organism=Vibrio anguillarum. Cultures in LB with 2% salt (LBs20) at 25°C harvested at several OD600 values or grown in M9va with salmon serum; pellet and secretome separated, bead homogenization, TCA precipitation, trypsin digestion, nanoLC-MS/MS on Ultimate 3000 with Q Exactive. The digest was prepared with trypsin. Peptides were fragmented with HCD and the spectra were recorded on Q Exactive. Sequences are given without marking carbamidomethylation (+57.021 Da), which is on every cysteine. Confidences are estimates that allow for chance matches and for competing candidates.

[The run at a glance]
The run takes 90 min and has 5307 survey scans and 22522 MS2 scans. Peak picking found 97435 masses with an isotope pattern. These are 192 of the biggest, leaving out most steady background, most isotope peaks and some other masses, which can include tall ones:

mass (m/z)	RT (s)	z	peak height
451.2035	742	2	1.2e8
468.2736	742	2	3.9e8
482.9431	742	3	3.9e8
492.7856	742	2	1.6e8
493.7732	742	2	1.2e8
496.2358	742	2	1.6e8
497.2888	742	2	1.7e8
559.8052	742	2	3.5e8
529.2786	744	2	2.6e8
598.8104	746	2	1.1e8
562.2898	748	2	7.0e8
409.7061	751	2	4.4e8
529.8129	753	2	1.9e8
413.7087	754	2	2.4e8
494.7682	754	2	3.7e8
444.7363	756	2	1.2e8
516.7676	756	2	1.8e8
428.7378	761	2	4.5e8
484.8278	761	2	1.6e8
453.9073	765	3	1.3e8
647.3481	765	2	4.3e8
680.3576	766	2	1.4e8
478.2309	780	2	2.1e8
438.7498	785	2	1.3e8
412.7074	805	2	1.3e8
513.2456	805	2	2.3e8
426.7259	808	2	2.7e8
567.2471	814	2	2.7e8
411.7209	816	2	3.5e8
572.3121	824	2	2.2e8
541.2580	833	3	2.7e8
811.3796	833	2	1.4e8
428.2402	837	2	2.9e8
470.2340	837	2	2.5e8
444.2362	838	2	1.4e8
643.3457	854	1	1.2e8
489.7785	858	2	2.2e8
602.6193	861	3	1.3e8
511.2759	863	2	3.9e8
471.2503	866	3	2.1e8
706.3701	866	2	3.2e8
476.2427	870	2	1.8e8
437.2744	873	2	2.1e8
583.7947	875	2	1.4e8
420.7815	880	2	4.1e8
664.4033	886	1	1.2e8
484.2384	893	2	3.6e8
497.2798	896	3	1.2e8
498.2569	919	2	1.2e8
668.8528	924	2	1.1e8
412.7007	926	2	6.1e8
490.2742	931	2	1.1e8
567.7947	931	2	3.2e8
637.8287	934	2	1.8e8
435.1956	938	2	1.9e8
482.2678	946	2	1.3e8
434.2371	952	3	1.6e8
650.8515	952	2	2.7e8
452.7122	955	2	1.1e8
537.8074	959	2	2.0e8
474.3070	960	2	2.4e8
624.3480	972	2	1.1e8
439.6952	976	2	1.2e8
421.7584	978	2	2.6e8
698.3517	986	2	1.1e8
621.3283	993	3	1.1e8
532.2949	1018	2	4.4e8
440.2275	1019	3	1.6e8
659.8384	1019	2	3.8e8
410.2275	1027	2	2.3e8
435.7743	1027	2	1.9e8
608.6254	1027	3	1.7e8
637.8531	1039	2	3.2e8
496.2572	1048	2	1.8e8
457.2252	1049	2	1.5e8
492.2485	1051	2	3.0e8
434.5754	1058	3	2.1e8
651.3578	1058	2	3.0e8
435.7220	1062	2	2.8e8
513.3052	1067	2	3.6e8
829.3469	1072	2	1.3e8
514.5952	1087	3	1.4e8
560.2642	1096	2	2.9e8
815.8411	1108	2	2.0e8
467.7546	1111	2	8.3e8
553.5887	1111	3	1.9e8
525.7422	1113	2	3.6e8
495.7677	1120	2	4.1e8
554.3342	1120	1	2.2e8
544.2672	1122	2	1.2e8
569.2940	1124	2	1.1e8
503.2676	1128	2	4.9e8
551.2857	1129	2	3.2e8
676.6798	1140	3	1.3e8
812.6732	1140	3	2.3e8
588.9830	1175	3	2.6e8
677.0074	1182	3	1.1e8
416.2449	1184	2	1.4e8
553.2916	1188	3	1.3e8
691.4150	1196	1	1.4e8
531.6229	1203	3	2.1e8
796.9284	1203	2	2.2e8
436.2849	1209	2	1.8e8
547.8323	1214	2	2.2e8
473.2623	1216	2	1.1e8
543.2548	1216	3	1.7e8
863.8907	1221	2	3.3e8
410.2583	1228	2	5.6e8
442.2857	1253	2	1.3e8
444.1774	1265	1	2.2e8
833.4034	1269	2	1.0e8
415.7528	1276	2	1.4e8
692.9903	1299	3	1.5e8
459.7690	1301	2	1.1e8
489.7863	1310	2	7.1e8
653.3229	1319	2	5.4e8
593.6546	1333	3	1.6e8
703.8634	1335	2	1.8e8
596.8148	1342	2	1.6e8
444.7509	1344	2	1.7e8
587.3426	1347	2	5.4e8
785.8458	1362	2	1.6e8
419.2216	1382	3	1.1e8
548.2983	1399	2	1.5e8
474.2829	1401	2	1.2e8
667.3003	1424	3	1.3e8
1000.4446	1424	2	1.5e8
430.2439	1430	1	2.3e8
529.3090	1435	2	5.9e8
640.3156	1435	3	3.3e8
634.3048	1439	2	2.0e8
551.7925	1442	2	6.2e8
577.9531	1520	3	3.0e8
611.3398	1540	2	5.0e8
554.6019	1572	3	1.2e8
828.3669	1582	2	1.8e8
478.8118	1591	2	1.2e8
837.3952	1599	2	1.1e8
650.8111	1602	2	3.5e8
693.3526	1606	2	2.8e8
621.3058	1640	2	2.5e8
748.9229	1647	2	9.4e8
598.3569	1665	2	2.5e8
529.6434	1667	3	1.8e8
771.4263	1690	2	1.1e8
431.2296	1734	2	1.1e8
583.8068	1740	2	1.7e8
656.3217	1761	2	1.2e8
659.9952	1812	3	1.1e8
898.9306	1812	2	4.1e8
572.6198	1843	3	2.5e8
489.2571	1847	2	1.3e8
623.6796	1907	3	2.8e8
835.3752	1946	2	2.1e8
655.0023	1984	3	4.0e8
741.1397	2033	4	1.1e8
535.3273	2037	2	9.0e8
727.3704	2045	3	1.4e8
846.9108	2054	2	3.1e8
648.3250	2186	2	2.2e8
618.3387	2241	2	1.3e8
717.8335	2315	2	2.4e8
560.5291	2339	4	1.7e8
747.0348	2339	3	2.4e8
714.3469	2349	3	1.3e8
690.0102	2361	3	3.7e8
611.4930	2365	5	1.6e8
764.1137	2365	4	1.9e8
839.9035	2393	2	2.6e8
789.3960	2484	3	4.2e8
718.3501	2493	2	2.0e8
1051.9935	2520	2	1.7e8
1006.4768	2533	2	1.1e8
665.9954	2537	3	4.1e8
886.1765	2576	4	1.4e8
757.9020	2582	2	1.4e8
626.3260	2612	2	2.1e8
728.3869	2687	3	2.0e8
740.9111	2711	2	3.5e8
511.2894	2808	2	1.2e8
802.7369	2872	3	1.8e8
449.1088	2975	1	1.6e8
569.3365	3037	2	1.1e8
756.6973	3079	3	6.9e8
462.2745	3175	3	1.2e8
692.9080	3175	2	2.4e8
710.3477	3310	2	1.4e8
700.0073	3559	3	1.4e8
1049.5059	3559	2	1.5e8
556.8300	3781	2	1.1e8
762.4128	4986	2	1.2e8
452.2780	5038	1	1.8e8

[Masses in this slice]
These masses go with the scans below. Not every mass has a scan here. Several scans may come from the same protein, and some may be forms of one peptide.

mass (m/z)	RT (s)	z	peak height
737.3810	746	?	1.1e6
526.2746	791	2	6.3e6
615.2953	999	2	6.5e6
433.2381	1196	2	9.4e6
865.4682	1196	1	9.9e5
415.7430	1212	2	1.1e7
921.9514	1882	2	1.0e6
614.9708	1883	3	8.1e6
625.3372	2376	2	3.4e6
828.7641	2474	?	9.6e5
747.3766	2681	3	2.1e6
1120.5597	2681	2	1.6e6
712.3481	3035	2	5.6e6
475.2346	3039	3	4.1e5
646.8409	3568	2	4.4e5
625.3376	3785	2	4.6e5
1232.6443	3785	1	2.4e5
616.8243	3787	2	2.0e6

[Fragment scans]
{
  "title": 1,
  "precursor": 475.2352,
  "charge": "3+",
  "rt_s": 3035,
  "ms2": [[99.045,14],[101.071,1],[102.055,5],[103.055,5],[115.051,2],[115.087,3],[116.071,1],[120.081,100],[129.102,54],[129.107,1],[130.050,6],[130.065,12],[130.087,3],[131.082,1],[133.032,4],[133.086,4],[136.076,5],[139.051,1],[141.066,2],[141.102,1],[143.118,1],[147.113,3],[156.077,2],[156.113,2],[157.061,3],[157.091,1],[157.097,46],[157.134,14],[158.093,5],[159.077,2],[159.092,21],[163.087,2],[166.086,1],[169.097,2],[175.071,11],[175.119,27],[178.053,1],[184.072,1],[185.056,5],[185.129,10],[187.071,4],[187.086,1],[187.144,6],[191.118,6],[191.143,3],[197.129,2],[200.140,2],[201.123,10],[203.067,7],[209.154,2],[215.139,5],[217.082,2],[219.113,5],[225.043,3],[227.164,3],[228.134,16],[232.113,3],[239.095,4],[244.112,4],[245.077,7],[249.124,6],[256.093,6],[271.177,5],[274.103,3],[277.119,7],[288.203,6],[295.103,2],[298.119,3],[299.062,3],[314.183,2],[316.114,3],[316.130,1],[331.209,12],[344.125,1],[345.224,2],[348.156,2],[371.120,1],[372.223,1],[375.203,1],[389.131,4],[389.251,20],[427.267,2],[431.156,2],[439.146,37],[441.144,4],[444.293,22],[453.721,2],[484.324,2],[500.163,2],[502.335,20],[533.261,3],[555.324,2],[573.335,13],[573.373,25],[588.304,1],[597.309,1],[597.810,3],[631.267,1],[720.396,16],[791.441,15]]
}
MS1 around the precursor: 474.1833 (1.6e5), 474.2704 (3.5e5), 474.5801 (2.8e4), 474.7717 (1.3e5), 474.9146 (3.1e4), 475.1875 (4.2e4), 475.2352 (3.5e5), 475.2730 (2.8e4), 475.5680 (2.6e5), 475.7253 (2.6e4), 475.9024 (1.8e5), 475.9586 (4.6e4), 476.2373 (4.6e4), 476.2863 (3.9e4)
Peak identities: imm. F at 120.08, y1 at 175.12, y5 at 573.37, imm. W at 159.09, y4 at 502.34, y3 at 389.25, a2 at 175.07, b2 at 203.07, b3-H2O at 256.09, y2 at 288.20, y1-NH3 at 158.09, y2-NH3 at 271.18, b2-H2O at 185.06, imm. E at 102.06, b4 at 389.13, b3 at 274.10, ADE internal at 316.11, DEW internal at 431.16, b5-H2O at 500.16, y4-H2O at 484.32, y3-NH3 at 372.22, b4-H2O at 371.12
Leading candidate: DSADEWFALTIR [high]
From: Fe(3+) ABC transporter substrate-binding protein (PL14_04160, A0ABD4QRL4)

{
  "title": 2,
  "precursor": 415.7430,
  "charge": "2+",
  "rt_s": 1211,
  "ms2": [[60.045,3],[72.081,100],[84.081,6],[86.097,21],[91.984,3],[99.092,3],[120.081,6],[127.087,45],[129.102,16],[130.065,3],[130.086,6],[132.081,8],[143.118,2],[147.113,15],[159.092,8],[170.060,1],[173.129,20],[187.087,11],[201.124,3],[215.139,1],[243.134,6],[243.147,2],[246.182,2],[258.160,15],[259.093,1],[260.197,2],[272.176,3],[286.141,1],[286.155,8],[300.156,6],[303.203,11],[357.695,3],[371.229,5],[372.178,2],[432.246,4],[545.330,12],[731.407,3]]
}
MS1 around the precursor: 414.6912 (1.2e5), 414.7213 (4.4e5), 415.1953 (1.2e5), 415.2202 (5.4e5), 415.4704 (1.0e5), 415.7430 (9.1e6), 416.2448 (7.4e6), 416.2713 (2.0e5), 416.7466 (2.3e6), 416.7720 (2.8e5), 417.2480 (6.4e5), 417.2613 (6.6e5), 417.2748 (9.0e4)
Peak identities: imm. V at 72.08, imm. L/I at 86.10, y1-H2O at 129.10, a2 at 258.16, y1 at 147.11, y5 at 545.33, y3 at 303.20, imm. W at 159.09, b2 at 286.16, LEG internal at 300.16, y1-NH3 at 130.09, LE internal at 243.13, imm. K-NH3 at 84.08, y4 at 432.25, y6-NH3^2+ at 357.70, y6 at 731.41, y2 at 246.18, LE-CO internal at 215.14, EGV internal at 286.14
Leading candidate: VWLEGVK [high]
From: Fe(3+) ABC transporter substrate-binding protein (PL14_04160, A0ABD4QRL4)

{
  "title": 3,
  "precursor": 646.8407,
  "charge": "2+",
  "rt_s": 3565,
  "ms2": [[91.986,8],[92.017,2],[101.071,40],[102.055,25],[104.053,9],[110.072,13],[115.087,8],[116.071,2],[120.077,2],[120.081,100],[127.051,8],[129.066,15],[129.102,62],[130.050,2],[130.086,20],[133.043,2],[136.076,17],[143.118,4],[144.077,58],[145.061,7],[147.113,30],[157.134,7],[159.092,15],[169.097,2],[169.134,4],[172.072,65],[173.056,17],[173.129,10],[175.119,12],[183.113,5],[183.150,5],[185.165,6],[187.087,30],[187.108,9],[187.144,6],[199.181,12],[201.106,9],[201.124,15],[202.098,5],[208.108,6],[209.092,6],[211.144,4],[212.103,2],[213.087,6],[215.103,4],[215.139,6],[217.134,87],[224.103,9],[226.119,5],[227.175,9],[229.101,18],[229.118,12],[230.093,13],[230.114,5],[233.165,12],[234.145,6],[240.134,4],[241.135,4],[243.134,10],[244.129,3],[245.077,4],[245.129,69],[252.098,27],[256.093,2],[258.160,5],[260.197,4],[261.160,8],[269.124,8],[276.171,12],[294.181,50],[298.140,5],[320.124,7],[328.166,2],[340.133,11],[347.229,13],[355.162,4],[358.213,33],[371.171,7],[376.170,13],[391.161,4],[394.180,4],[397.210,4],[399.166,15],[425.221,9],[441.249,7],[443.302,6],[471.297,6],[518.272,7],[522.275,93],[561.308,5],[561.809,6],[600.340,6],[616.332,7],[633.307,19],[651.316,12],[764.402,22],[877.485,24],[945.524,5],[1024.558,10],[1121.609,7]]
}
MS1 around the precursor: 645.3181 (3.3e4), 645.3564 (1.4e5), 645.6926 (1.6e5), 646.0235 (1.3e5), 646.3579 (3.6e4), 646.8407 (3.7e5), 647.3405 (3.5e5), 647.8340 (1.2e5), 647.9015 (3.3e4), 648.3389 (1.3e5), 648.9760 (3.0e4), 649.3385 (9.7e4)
Peak identities: imm. F at 120.08, y4 at 522.28, b1 at 172.07, y1-H2O at 129.10, a1 at 144.08, y2 at 294.18, imm. Q at 101.07, PFL internal at 358.21, y1 at 147.11, b2-NH3 at 252.10, imm. E at 102.06, y7 at 877.49, y6 at 764.40, y1-NH3 at 130.09, y5-H2O at 633.31, b3-NH3 at 399.17, PMF internal at 376.17, y2-H2O at 276.17, y5 at 651.32, y8 at 1024.56, imm. M at 104.05, y3 at 425.22, b2 at 269.12, y9 at 1121.61, PFLI internal at 471.30, PFLIE internal at 600.34, y9^2+ 13C at 561.81, y9^2+ at 561.31
Leading candidate: [Carbamyl]-QPFLIEPMFK [fairly high]
From: Fe(3+) ABC transporter substrate-binding protein (PL14_04160, A0ABD4QRL4)

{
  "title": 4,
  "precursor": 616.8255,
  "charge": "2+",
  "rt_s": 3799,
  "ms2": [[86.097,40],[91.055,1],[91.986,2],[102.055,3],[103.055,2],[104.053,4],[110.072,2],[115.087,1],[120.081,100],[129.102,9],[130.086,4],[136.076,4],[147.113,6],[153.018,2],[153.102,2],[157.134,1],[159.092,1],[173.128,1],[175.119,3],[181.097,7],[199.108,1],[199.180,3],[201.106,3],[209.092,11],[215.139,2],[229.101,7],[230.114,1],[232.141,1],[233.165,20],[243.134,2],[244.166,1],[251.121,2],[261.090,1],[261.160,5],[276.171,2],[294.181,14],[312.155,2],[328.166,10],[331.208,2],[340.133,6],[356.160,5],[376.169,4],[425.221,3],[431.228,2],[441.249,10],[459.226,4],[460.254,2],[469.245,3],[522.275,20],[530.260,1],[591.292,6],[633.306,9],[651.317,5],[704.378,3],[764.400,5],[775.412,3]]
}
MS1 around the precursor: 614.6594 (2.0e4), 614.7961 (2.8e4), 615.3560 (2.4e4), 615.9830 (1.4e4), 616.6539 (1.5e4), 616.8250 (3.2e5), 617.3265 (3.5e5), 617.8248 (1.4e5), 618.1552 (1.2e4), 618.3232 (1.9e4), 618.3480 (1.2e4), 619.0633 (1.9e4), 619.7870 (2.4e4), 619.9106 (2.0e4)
Relative to scan 3, this peptide measures about 60.03 Da lighter. Recurring here: that scan's y1, y2, y3, y4, y5 and y6. Moved by the same mass: that scan's b2 to 209.09.
Peak identities: imm. F at 120.08, imm. L/I at 86.10, y4 at 522.28, FL-CO internal at 233.17, y2 at 294.18, b2 at 209.09, a3 at 328.17, a4 at 441.25, y1-H2O at 129.10, y5-H2O at 633.31, a2 at 181.10, PM internal at 229.10, y1 at 147.11, b3 at 356.16, y6 at 764.40, FL internal at 261.16, y5 at 651.32, y1-NH3 at 130.09, imm. M at 104.05, PMF internal at 376.17, b4 at 469.25, y3 at 425.22, imm. E at 102.06, PM-CO internal at 201.11, y2-H2O at 276.17, IE internal at 243.13, IE-CO internal at 215.14
Leading candidate: [Gln->pyro-Glu]-QPFLIEPMFK [high]
From: Fe(3+) ABC transporter substrate-binding protein (PL14_04160, A0ABD4QRL4)

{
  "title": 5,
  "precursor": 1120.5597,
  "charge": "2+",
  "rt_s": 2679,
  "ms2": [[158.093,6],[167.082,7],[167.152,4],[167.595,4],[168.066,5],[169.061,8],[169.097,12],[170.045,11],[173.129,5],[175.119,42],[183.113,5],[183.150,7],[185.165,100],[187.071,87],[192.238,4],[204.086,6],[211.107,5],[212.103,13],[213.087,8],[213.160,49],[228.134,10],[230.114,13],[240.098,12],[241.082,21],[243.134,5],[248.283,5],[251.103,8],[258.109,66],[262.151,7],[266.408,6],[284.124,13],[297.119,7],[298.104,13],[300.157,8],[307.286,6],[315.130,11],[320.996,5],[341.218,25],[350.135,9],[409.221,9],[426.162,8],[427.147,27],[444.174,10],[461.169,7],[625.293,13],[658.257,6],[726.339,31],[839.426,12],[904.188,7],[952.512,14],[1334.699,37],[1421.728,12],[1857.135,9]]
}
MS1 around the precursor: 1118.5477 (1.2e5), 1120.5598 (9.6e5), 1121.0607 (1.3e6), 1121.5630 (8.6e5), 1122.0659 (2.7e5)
Peak identities: a2 at 185.17, EG internal at 187.07, QE internal at 258.11, b2 at 213.16, y1 at 175.12, y12 at 1334.70, y6 at 726.34, b3 at 341.22, y8 at 952.51, PAD internal at 284.12, QE-CO internal at 230.11, y5 at 625.29, QE-H2O internal at 240.10, y13 at 1421.73, y7 at 839.43, PA internal at 169.10, QEG internal at 315.13, VQ internal at 228.13, QEGE internal at 444.17, GEY internal at 350.14, y3 at 409.22, YS internal at 251.10, EG-H2O internal at 169.06, y2 at 262.15, QEG-H2O internal at 297.12, y1-NH3 at 158.09
Leading candidate: LVQEGEYSPADVILTSEFSR [high]
From: Fe(3+) ABC transporter substrate-binding protein (PL14_04160, A0ABD4QRL4)

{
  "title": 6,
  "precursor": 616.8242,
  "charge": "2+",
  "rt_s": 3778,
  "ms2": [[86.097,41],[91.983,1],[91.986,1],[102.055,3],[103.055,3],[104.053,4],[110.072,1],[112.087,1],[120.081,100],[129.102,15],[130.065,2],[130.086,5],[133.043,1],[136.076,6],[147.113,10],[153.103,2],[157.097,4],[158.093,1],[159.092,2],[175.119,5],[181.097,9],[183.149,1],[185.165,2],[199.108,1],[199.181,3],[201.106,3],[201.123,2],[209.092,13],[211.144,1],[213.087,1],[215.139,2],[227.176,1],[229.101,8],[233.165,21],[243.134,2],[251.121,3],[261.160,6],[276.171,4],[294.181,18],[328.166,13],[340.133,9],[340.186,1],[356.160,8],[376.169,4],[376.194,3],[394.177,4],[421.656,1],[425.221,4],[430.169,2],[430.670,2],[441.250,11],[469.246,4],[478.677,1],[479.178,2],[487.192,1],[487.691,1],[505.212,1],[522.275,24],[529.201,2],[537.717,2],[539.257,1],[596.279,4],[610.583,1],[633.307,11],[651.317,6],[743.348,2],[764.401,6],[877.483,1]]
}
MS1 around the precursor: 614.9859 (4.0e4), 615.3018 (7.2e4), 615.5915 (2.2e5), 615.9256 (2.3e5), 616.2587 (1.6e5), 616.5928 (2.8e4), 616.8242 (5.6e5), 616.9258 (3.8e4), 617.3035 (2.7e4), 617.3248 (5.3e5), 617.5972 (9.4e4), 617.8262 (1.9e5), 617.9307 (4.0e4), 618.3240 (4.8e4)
The same precursor as scan 4 and at about the same time. The peaks in common include scan 4's b3, b4, y1, y2, y3, y4, y5 and y6.
Peak identities: imm. F at 120.08, imm. L/I at 86.10, y4 at 522.28, FL-CO internal at 233.17, y2 at 294.18, y1-H2O at 129.10, a3 at 328.17, b2 at 209.09, a4 at 441.25, y5-H2O at 633.31, y1 at 147.11, a2 at 181.10, b3 at 356.16, PM internal at 229.10, y6 at 764.40, FL internal at 261.16, y5 at 651.32, y1-NH3 at 130.09, imm. M at 104.05, y3 at 425.22, b4 at 469.25, PMF internal at 376.17, y2-H2O at 276.17, LI-CO internal at 199.18, PM-CO internal at 201.11, imm. E at 102.06, IE internal at 243.13, IE-CO internal at 215.14, LI internal at 227.18, IEP internal at 340.19, y7 at 877.48, EPMF internal at 505.21
Leading candidate: [Gln->pyro-Glu]-QPFLIEPMFK [high]
From: Fe(3+) ABC transporter substrate-binding protein (PL14_04160, A0ABD4QRL4)

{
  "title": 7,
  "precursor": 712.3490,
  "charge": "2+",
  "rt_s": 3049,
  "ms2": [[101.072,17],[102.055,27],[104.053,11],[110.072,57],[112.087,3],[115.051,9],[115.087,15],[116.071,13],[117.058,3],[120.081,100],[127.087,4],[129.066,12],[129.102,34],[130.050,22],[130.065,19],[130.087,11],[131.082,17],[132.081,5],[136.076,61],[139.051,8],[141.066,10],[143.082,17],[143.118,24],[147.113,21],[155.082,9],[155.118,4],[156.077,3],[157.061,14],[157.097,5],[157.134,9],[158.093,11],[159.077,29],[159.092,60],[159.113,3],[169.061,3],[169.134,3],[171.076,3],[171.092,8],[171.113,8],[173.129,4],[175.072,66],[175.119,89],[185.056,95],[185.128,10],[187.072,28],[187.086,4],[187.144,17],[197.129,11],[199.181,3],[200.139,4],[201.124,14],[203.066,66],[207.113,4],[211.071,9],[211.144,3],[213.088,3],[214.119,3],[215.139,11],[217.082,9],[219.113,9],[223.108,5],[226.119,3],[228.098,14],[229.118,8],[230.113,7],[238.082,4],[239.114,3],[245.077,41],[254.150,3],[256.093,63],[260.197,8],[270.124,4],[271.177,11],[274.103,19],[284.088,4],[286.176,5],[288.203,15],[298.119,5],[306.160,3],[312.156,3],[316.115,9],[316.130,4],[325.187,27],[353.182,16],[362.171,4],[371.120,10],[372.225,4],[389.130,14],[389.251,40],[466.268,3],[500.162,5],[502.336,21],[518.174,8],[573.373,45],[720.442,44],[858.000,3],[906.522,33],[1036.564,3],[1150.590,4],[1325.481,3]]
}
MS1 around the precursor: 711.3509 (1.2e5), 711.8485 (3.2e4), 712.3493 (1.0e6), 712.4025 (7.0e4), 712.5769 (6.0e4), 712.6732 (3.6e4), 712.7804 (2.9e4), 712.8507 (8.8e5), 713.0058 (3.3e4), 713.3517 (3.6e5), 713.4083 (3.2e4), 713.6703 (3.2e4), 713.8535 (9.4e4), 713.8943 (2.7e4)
Same neutral mass as scan 1, at another charge and at about the same time. Shared peaks include scan 1's b2, b3, b4, y1, y2, y3, y4 and y5.
Peak identities: imm. F at 120.08, b2-H2O at 185.06, y1 at 175.12, b2 at 203.07, a2 at 175.07, b3-H2O at 256.09, imm. W at 159.09, y5 at 573.37, y6 at 720.44, DE internal at 245.08, y3 at 389.25, y7 at 906.52, SA internal at 159.08, AD internal at 187.07, imm. E at 102.06, y4 at 502.34, b3 at 274.10, LT-CO internal at 187.14, SA-CO internal at 131.08, y2 at 288.20, b4 at 389.13, LT internal at 215.14, y2-NH3 at 271.18, y1-NH3 at 158.09, LT-H2O internal at 197.13, AL internal at 185.13, b4-H2O at 371.12, SA-H2O internal at 141.07, ADE internal at 316.12, AL-CO internal at 157.13, DE-CO internal at 217.08, FA internal at 219.11, b5 at 518.17, ALT internal at 286.18, EW-H2O internal at 298.12, b5-H2O at 500.16, y3-NH3 at 372.23, y9 at 1150.59, EW internal at 316.13, imm. R-NH3 at 112.09
Leading candidate: DSADEWFALTIR [high]
From: Fe(3+) ABC transporter substrate-binding protein (PL14_04160, A0ABD4QRL4)

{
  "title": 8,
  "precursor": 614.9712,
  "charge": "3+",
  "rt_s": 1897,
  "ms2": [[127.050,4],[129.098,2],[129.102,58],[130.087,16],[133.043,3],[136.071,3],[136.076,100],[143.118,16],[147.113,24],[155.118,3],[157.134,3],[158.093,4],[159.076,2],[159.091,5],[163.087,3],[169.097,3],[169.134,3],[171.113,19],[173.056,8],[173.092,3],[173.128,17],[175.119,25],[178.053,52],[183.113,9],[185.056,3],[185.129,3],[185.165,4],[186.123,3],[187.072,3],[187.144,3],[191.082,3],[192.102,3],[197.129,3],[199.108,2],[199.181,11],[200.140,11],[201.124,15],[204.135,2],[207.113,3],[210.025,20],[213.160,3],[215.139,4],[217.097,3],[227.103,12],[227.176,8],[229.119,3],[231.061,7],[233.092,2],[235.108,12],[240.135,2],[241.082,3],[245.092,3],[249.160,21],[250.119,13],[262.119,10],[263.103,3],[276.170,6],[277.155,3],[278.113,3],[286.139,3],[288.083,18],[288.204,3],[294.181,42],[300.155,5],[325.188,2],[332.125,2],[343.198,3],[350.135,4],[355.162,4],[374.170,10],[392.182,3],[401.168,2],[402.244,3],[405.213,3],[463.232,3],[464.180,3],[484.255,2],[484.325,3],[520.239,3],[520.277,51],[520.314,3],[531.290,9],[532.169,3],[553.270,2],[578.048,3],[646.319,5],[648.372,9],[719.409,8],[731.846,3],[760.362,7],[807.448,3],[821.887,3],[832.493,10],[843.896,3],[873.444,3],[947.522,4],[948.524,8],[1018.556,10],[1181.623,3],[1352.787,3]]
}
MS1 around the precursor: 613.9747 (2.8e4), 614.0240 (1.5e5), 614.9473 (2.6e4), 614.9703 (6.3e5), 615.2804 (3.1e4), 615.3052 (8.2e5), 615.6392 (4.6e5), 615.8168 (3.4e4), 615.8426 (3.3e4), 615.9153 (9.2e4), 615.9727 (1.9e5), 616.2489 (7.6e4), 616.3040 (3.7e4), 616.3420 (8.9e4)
Peak identities: imm. Y at 136.08, y1-H2O at 129.10, y4 at 520.28, y2 at 294.18, y1 at 147.11, b2 at 171.11, GDD internal at 288.08, y1-NH3 at 130.09, a2 at 143.12, y9 at 1018.56, y7 at 832.49, PEF internal at 374.17, y5 at 648.37, y6 at 719.41, y2-H2O at 276.17, ADL internal at 300.16, YAD internal at 350.14, y8 at 947.52, y2-NH3 at 277.16, NYAD internal at 464.18, y10 at 1181.62, b3 at 286.14, y3-H2O at 405.21, b4 at 401.17
Leading candidate: LGDDFNYADLAKPEFK [high]
From: Fe(3+) ABC transporter substrate-binding protein (PL14_04160, A0ABD4QRL4)

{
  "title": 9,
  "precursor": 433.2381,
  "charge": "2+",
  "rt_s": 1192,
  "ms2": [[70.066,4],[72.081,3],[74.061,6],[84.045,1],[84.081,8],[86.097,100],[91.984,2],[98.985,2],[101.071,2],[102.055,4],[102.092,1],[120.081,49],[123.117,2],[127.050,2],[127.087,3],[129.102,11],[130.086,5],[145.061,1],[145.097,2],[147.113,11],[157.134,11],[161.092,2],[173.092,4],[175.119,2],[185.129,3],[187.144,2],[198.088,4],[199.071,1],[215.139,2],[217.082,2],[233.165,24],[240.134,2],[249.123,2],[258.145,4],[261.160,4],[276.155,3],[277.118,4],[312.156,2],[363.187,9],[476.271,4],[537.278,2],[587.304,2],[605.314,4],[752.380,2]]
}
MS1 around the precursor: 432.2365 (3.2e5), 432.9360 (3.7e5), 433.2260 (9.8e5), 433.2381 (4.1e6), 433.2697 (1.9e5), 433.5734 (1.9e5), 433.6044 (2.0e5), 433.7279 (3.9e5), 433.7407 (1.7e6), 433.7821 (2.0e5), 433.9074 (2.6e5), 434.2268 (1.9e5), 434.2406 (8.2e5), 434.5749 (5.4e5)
Peak identities: imm. L/I at 86.10, imm. F at 120.08, a2 at 233.17, y1-H2O at 129.10, y1 at 147.11, y3 at 363.19, imm. K-NH3 at 84.08, y1-NH3 at 130.09, b2 at 261.16, FE internal at 277.12, y5 at 605.31, y2-H2O at 258.15, imm. E at 102.06, y4 at 476.27, y2 at 276.16, SE internal at 217.08, FE-CO internal at 249.12, y5-H2O at 587.30, y6 at 752.38, imm. E-H2O at 84.05, SE-H2O internal at 199.07
Leading candidate: LFELSEK [high]
From: Fe(3+) ABC transporter substrate-binding protein (PL14_04160, A0ABD4QRL4)

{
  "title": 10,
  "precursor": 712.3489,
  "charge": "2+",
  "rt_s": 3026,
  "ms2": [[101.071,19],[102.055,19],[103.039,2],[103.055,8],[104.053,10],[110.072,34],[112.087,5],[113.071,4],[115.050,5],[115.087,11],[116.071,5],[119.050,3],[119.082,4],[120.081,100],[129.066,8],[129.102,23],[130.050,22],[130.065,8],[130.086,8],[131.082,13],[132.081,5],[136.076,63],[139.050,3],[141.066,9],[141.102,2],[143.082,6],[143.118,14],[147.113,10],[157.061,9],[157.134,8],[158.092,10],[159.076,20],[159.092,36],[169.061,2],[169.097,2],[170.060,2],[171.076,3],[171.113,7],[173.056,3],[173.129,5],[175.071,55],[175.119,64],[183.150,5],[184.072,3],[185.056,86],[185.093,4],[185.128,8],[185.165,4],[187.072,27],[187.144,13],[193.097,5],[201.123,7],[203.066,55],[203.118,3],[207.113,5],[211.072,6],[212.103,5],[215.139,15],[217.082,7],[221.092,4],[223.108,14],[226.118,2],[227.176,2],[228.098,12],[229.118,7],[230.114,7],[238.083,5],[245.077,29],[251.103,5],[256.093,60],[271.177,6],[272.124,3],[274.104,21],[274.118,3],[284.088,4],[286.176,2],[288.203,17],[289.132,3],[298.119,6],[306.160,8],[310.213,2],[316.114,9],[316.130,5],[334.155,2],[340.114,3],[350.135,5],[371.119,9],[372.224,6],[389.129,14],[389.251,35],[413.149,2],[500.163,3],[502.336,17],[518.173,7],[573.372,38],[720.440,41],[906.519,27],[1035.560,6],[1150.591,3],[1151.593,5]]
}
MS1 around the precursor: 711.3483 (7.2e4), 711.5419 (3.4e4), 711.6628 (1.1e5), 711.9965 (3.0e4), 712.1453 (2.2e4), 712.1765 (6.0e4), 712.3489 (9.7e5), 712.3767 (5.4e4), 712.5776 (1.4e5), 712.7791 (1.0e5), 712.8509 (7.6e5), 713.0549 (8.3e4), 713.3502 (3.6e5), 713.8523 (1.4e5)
Same precursor as scan 7 and at about the same time. Shared peaks include scan 7's y1, y2, y3, y4, y5, y6, y7 and y9.
Peak identities: imm. F at 120.08, b2-H2O at 185.06, y1 at 175.12, b3-H2O at 256.09, a2 at 175.07, b2 at 203.07, y6 at 720.44, y5 at 573.37, imm. W at 159.09, y3 at 389.25, DE internal at 245.08, y7 at 906.52, AD internal at 187.07, b3 at 274.10, SA internal at 159.08, imm. E at 102.06, y2 at 288.20, y4 at 502.34, LT internal at 215.14, b4 at 389.13, SA-CO internal at 131.08, LT-CO internal at 187.14, y1-NH3 at 158.09, SA-H2O internal at 141.07, ADE internal at 316.11, b4-H2O at 371.12, AL-CO internal at 157.13, AL internal at 185.13, WF-CO internal at 306.16, DE-CO internal at 217.08, b5 at 518.17, y3-NH3 at 372.22, y2-NH3 at 271.18, EW-H2O internal at 298.12, y8 at 1035.56, imm. R-NH3 at 112.09, EW internal at 316.13, b5-H2O at 500.16, y9 at 1150.59, WF internal at 334.16, ALT internal at 286.18
Leading candidate: DSADEWFALTIR [high]
From: Fe(3+) ABC transporter substrate-binding protein (PL14_04160, A0ABD4QRL4)

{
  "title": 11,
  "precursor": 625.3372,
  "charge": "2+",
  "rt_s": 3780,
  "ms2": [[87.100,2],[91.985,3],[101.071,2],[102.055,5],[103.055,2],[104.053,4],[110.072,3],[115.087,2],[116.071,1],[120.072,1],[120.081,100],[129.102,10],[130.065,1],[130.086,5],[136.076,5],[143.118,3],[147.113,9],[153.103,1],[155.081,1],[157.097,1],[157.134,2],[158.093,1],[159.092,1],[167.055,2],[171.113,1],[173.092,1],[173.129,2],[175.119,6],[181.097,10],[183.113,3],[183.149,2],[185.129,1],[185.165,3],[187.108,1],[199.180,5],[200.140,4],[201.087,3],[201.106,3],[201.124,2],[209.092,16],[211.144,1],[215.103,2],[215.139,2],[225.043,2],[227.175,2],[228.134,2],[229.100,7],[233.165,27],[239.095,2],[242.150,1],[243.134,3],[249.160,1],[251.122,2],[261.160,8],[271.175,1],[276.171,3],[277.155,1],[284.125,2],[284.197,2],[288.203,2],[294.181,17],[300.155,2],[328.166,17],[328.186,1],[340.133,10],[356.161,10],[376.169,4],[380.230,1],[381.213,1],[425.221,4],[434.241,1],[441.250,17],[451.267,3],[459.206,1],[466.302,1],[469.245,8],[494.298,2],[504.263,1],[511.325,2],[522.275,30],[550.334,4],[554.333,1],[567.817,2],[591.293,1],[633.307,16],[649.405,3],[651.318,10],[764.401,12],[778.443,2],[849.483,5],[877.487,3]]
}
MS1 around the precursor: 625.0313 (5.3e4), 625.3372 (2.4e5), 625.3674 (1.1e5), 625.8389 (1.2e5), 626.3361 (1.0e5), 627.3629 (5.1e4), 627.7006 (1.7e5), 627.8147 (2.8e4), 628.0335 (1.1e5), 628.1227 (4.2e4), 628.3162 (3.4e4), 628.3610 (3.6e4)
Compared with scan 4, the neutral mass is about 17.02 Da heavier. The peaks in common include that scan's y1, y2, y3, y4, y5 and y6.
Peak identities: imm. F at 120.08, y4 at 522.28, FL-CO internal at 233.17, y2 at 294.18, y5-H2O at 633.31, b2-NH3 at 209.09, y6 at 764.40, y5 at 651.32, b3-NH3 at 356.16, y1-H2O at 129.10, y1 at 147.11, b4-NH3 at 469.25, FL internal at 261.16, PM internal at 229.10, y1-NH3 at 130.09, imm. E at 102.06, LI-CO internal at 199.18, PMF internal at 376.17, imm. M at 104.05, y3 at 425.22, y2-H2O at 276.17, PM-CO internal at 201.11, IE internal at 243.13, y7 at 877.49, LI internal at 227.18, IE-CO internal at 215.14, a1 at 101.07, y2-NH3 at 277.16, y8-NH3^2+ at 504.26
Leading candidate: QPFLIEPMFK [high]
From: Fe(3+) ABC transporter substrate-binding protein (PL14_04160, A0ABD4QRL4)

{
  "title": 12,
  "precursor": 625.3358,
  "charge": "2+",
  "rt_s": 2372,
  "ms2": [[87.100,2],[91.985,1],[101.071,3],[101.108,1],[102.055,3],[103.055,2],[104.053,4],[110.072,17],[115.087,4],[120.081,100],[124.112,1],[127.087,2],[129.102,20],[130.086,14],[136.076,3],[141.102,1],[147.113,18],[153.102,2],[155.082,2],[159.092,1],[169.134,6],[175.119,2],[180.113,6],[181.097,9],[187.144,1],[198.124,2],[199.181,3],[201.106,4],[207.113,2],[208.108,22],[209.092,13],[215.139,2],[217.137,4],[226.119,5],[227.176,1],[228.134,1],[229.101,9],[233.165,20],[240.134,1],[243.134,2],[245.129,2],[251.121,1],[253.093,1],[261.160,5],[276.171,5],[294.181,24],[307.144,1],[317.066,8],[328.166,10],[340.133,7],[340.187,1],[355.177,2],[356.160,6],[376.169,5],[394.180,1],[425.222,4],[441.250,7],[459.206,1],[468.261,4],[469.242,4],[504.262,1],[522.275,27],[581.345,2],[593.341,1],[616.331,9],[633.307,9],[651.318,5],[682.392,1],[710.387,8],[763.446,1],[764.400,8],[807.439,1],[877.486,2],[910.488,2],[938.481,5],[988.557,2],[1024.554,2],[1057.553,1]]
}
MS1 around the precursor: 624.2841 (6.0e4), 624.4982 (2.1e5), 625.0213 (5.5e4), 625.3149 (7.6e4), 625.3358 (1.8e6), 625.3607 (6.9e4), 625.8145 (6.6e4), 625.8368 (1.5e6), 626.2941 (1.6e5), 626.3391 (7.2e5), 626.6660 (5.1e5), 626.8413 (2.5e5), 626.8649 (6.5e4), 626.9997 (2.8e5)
The same precursor as scan 11, but 23 min earlier. Shared peaks include scan 11's y1, y2, y3, y4, y5, y6 and y7.
Peak identities: imm. F at 120.08, y4 at 522.28, y2 at 294.18, b2-H2O at 208.11, y1-H2O at 129.10, FL-CO internal at 233.17, y1 at 147.11, y1-NH3 at 130.09, b2-NH3 at 209.09, p-H2O^2+ at 616.33, y5-H2O at 633.31, PM internal at 229.10, b6-H2O at 710.39, y6 at 764.40, b3-NH3 at 356.16, FL internal at 261.16, PMF internal at 376.17, y5 at 651.32, b8-H2O at 938.48, y2-H2O at 276.17, b2 at 226.12, imm. M at 104.05, b4-NH3 at 469.24, PM-CO internal at 201.11, b4-H2O at 468.26, y3 at 425.22, a1 at 101.07, LI-CO internal at 199.18, imm. E at 102.06, y7 at 877.49, y8 at 1024.55, b5-H2O at 581.35, IE internal at 243.13, b3-H2O at 355.18, a2 at 198.12, PF internal at 245.13, IE-CO internal at 215.14, b7-H2O at 807.44, imm. K at 101.11, LI internal at 227.18, y4-H2O at 504.26, IEP internal at 340.19
Leading candidate: QPFLIEPMFK [high]
From: Fe(3+) ABC transporter substrate-binding protein (PL14_04160, A0ABD4QRL4)

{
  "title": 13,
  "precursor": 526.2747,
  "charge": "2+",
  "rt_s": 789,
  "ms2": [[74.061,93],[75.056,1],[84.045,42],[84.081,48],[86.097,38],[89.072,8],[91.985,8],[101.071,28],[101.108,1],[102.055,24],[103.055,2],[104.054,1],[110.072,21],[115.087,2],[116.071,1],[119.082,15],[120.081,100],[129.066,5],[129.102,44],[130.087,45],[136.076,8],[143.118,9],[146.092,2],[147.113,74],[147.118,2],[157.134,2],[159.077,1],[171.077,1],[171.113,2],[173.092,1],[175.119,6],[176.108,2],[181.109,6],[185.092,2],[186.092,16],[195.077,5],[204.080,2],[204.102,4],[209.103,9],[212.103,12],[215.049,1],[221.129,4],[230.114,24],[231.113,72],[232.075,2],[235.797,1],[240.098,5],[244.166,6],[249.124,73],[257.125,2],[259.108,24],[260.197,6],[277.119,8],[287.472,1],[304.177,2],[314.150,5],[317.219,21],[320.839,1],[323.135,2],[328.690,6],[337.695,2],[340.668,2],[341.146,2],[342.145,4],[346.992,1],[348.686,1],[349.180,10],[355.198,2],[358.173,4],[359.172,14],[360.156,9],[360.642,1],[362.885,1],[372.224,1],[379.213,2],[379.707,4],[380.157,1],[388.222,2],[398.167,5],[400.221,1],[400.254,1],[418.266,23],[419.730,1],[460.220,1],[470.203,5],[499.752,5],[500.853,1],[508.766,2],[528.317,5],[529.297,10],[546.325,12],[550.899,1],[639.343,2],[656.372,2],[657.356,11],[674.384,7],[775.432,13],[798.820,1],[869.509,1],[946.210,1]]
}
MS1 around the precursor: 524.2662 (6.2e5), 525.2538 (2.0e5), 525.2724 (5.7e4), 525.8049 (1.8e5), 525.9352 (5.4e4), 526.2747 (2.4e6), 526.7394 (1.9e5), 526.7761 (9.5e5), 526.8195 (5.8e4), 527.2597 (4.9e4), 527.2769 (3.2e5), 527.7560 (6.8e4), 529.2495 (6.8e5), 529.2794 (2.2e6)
Peak identities: imm. F at 120.08, imm. T at 74.06, y1 at 147.11, a2 at 249.12, imm. K-NH3 at 84.08, y1-NH3 at 130.09, y1-H2O at 129.10, imm. E-H2O at 84.05, imm. L/I at 86.10, imm. Q at 101.07, TQ internal at 230.11, b2-H2O at 259.11, a1 at 102.06, y4 at 418.27, y3 at 317.22, y7 at 775.43, TQ-H2O internal at 212.10, y5 at 546.33, y6-NH3 at 657.36, y5-NH3 at 529.30, GI-CO internal at 143.12, b3-H2O at 360.16, b2 at 277.12, y6 at 674.38, y2 at 260.20, y6-H2O^2+ at 328.69, y5-H2O at 528.32, y7-NH3^2+ at 379.71, TQQ internal at 358.17, QQ internal at 257.13, y6-H2O at 656.37, y6^2+ at 337.70, y7^2+ at 388.22, GI internal at 171.11, y7-H2O^2+ at 379.21, TG internal at 159.08, QTGI internal at 400.22, y4-H2O at 400.25, imm. K at 101.11
Leading candidate: EFTQQTGIK [high]
From: Fe(3+) ABC transporter substrate-binding protein (PL14_04160, A0ABD4QRL4)

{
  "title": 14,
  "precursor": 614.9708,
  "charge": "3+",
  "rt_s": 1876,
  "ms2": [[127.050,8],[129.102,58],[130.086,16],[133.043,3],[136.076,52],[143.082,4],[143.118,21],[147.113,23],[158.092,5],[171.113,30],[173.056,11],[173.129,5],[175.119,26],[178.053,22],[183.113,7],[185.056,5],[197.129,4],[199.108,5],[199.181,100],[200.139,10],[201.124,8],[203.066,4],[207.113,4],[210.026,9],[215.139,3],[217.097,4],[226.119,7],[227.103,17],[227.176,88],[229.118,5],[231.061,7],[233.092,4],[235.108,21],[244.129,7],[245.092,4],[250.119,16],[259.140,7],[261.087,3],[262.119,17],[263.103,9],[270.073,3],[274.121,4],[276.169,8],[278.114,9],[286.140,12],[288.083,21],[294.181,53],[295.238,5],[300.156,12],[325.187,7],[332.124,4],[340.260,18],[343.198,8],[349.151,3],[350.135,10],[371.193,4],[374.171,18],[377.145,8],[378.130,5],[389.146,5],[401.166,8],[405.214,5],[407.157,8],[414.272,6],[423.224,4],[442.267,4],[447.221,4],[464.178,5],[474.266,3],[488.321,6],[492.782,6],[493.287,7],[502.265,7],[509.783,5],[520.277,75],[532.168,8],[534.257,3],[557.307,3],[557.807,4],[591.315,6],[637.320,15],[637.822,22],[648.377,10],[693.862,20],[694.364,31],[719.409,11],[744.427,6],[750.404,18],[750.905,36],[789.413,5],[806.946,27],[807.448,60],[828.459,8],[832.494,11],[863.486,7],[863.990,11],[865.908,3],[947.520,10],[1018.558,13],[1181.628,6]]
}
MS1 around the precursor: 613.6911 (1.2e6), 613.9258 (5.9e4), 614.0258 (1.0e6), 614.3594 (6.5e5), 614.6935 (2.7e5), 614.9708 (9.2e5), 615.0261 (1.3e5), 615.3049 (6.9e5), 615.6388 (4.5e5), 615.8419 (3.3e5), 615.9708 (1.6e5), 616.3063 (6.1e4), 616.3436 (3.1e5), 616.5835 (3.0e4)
Same precursor as scan 8 and at about the same time. Recurring here: scan 8's y2, y4, y5, y6, y7, y8, y9 and y10.
Peak identities: y4 at 520.28, y1-H2O at 129.10, y2 at 294.18, imm. Y at 136.08, b2 at 171.11, y1 at 147.11, a2 at 143.12, GDD internal at 288.08, PEF internal at 374.17, y1-NH3 at 130.09, y9 at 1018.56, ADL internal at 300.16, b3 at 286.14, y6 at 719.41, y7 at 832.49, y5 at 648.38, y8 at 947.52, YAD internal at 350.14, y2-H2O at 276.17, DFN internal at 377.15, b4 at 401.17, y4-H2O at 502.27, y10^2+ at 591.32, y10 at 1181.63, NYAD internal at 464.18, y3-H2O at 405.21, DDF internal at 378.13, y9^2+ at 509.78, ADLA internal at 371.19, y3 at 423.22, y8^2+ at 474.27, NYA internal at 349.15
Leading candidate: LGDDFNYADLAKPEFK [high]
From: Fe(3+) ABC transporter substrate-binding protein (PL14_04160, A0ABD4QRL4)

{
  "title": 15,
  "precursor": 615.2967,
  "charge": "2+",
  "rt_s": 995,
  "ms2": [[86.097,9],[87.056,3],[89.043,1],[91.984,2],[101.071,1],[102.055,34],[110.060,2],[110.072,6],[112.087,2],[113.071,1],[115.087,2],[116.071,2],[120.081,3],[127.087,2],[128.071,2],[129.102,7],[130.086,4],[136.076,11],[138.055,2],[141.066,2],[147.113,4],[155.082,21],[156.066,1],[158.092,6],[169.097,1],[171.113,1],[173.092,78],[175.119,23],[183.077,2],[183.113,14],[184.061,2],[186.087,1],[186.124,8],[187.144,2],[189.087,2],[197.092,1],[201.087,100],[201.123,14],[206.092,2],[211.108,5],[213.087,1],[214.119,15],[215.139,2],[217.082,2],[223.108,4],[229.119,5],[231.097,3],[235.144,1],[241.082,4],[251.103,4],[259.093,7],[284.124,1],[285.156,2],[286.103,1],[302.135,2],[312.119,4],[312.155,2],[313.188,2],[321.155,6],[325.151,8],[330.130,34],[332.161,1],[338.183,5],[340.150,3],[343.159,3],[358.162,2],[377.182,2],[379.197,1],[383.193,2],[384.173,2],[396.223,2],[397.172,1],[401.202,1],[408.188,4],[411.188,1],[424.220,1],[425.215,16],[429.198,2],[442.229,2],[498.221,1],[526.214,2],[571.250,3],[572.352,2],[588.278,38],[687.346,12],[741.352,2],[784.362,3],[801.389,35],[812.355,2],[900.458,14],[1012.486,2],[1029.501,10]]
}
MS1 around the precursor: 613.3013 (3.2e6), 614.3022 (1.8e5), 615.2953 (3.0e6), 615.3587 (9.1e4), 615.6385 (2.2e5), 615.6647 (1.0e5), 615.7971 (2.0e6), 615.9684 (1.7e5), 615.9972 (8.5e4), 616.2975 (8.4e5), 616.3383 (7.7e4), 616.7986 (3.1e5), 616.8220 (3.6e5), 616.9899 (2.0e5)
Peak identities: b2 at 201.09, a2 at 173.09, y4 at 588.28, y6 at 801.39, imm. E at 102.06, b3 at 330.13, y1 at 175.12, y3 at 425.22, VN internal at 214.12, y7 at 900.46, EV-CO internal at 201.12, y5 at 687.35, imm. Y at 136.08, y8 at 1029.50, EVN-H2O internal at 325.15, VN-CO internal at 186.12, EE internal at 259.09, y1-NH3 at 158.09, y2-NH3 at 321.16, y2 at 338.18, EV-H2O internal at 211.11, EV internal at 229.12, EE-H2O internal at 241.08, y3-NH3 at 408.19, b3-H2O at 312.12, YS-CO internal at 223.11, YS internal at 251.10, EVN internal at 343.16, EEV-H2O internal at 340.15, y4-NH3 at 571.25, imm. N at 87.06, y6-NH3 at 784.36, EE-CO internal at 231.10, VNV internal at 313.19, EEV internal at 358.16, NVY internal at 377.18, imm. R-NH3 at 112.09, b5-NH3 at 526.21, b4 at 429.20, a3 at 302.14, b2-H2O at 183.08, EVNV internal at 442.23, y6^2+ at 401.20, b4-H2O at 411.19
Leading candidate: AEEVNVYSYR [high]
From: Fe(3+) ABC transporter substrate-binding protein (PL14_04160, A0ABD4QRL4)

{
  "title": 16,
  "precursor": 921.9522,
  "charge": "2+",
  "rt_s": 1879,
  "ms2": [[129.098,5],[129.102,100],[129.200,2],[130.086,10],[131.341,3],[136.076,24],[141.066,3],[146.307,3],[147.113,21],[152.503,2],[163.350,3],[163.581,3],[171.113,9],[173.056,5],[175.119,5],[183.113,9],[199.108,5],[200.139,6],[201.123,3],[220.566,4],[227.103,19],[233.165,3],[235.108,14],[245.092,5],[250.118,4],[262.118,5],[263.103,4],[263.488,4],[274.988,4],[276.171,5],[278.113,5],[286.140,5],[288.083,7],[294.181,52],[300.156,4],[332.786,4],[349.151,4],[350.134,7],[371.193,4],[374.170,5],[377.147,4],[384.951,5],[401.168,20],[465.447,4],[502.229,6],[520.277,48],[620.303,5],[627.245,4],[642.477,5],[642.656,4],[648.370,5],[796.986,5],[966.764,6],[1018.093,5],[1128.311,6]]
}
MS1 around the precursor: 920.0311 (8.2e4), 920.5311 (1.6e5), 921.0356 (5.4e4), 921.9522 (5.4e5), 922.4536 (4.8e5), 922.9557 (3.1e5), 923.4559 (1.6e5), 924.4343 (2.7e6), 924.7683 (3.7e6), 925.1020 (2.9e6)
The same neutral mass as scan 14, at another charge and at about the same time. Shared peaks include that scan's b2, b3, b4, y1, y2, y4 and y5.
Peak identities: y1-H2O at 129.10, y2 at 294.18, y4 at 520.28, imm. Y at 136.08, y1 at 147.11, b4 at 401.17, y1-NH3 at 130.09, b2 at 171.11, GDD internal at 288.08, YAD internal at 350.13, PEF internal at 374.17, b3 at 286.14, y5 at 648.37, y2-H2O at 276.17, NYA internal at 349.15, DFN internal at 377.15, ADLA internal at 371.19, ADL internal at 300.16
Leading candidate: LGDDFNYADLAKPEFK [fairly high]
From: Fe(3+) ABC transporter substrate-binding protein (PL14_04160, A0ABD4QRL4)

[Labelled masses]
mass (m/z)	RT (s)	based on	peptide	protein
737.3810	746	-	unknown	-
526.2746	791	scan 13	EFTQQTGIK	Fe(3+) ABC transporter substrate-binding protein (A0ABD4QRL4)
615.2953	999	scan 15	AEEVNVYSYR	Fe(3+) ABC transporter substrate-binding protein (A0ABD4QRL4)
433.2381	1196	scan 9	LFELSEK	Fe(3+) ABC transporter substrate-binding protein (A0ABD4QRL4)
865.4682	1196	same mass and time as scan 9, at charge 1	LFELSEK	Fe(3+) ABC transporter substrate-binding protein (A0ABD4QRL4)
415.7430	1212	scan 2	VWLEGVK	Fe(3+) ABC transporter substrate-binding protein (A0ABD4QRL4)
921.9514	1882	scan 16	LGDDFNYADLAKPEFK	Fe(3+) ABC transporter substrate-binding protein (A0ABD4QRL4)
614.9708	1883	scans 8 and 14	LGDDFNYADLAKPEFK	Fe(3+) ABC transporter substrate-binding protein (A0ABD4QRL4)
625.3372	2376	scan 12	QPFLIEPMFK	Fe(3+) ABC transporter substrate-binding protein (A0ABD4QRL4)
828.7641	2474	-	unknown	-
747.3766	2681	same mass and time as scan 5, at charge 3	LVQEGEYSPADVILTSEFSR	Fe(3+) ABC transporter substrate-binding protein (A0ABD4QRL4)
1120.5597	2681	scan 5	LVQEGEYSPADVILTSEFSR	Fe(3+) ABC transporter substrate-binding protein (A0ABD4QRL4)
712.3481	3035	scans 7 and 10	DSADEWFALTIR	Fe(3+) ABC transporter substrate-binding protein (A0ABD4QRL4)
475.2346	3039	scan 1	DSADEWFALTIR	Fe(3+) ABC transporter substrate-binding protein (A0ABD4QRL4)
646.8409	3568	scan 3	[Carbamyl]-QPFLIEPMFK	Fe(3+) ABC transporter substrate-binding protein (A0ABD4QRL4)
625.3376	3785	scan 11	QPFLIEPMFK	Fe(3+) ABC transporter substrate-binding protein (A0ABD4QRL4)
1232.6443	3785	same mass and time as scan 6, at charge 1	[Gln->pyro-Glu]-QPFLIEPMFK	Fe(3+) ABC transporter substrate-binding protein (A0ABD4QRL4)
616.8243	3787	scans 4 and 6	[Gln->pyro-Glu]-QPFLIEPMFK	Fe(3+) ABC transporter substrate-binding protein (A0ABD4QRL4)

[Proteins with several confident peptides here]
- Scans 1, 2, 3, 4, 5, 6, 7, 8, 9, 10, 11, 12, 13, 14, 15 and 16: 8 peptides of Fe(3+) ABC transporter substrate-binding protein (PL14_04160, A0ABD4QRL4). These scans cover residues 22-50, 64-90, 111-122, 136-151 and 182-188 of its 337 residues.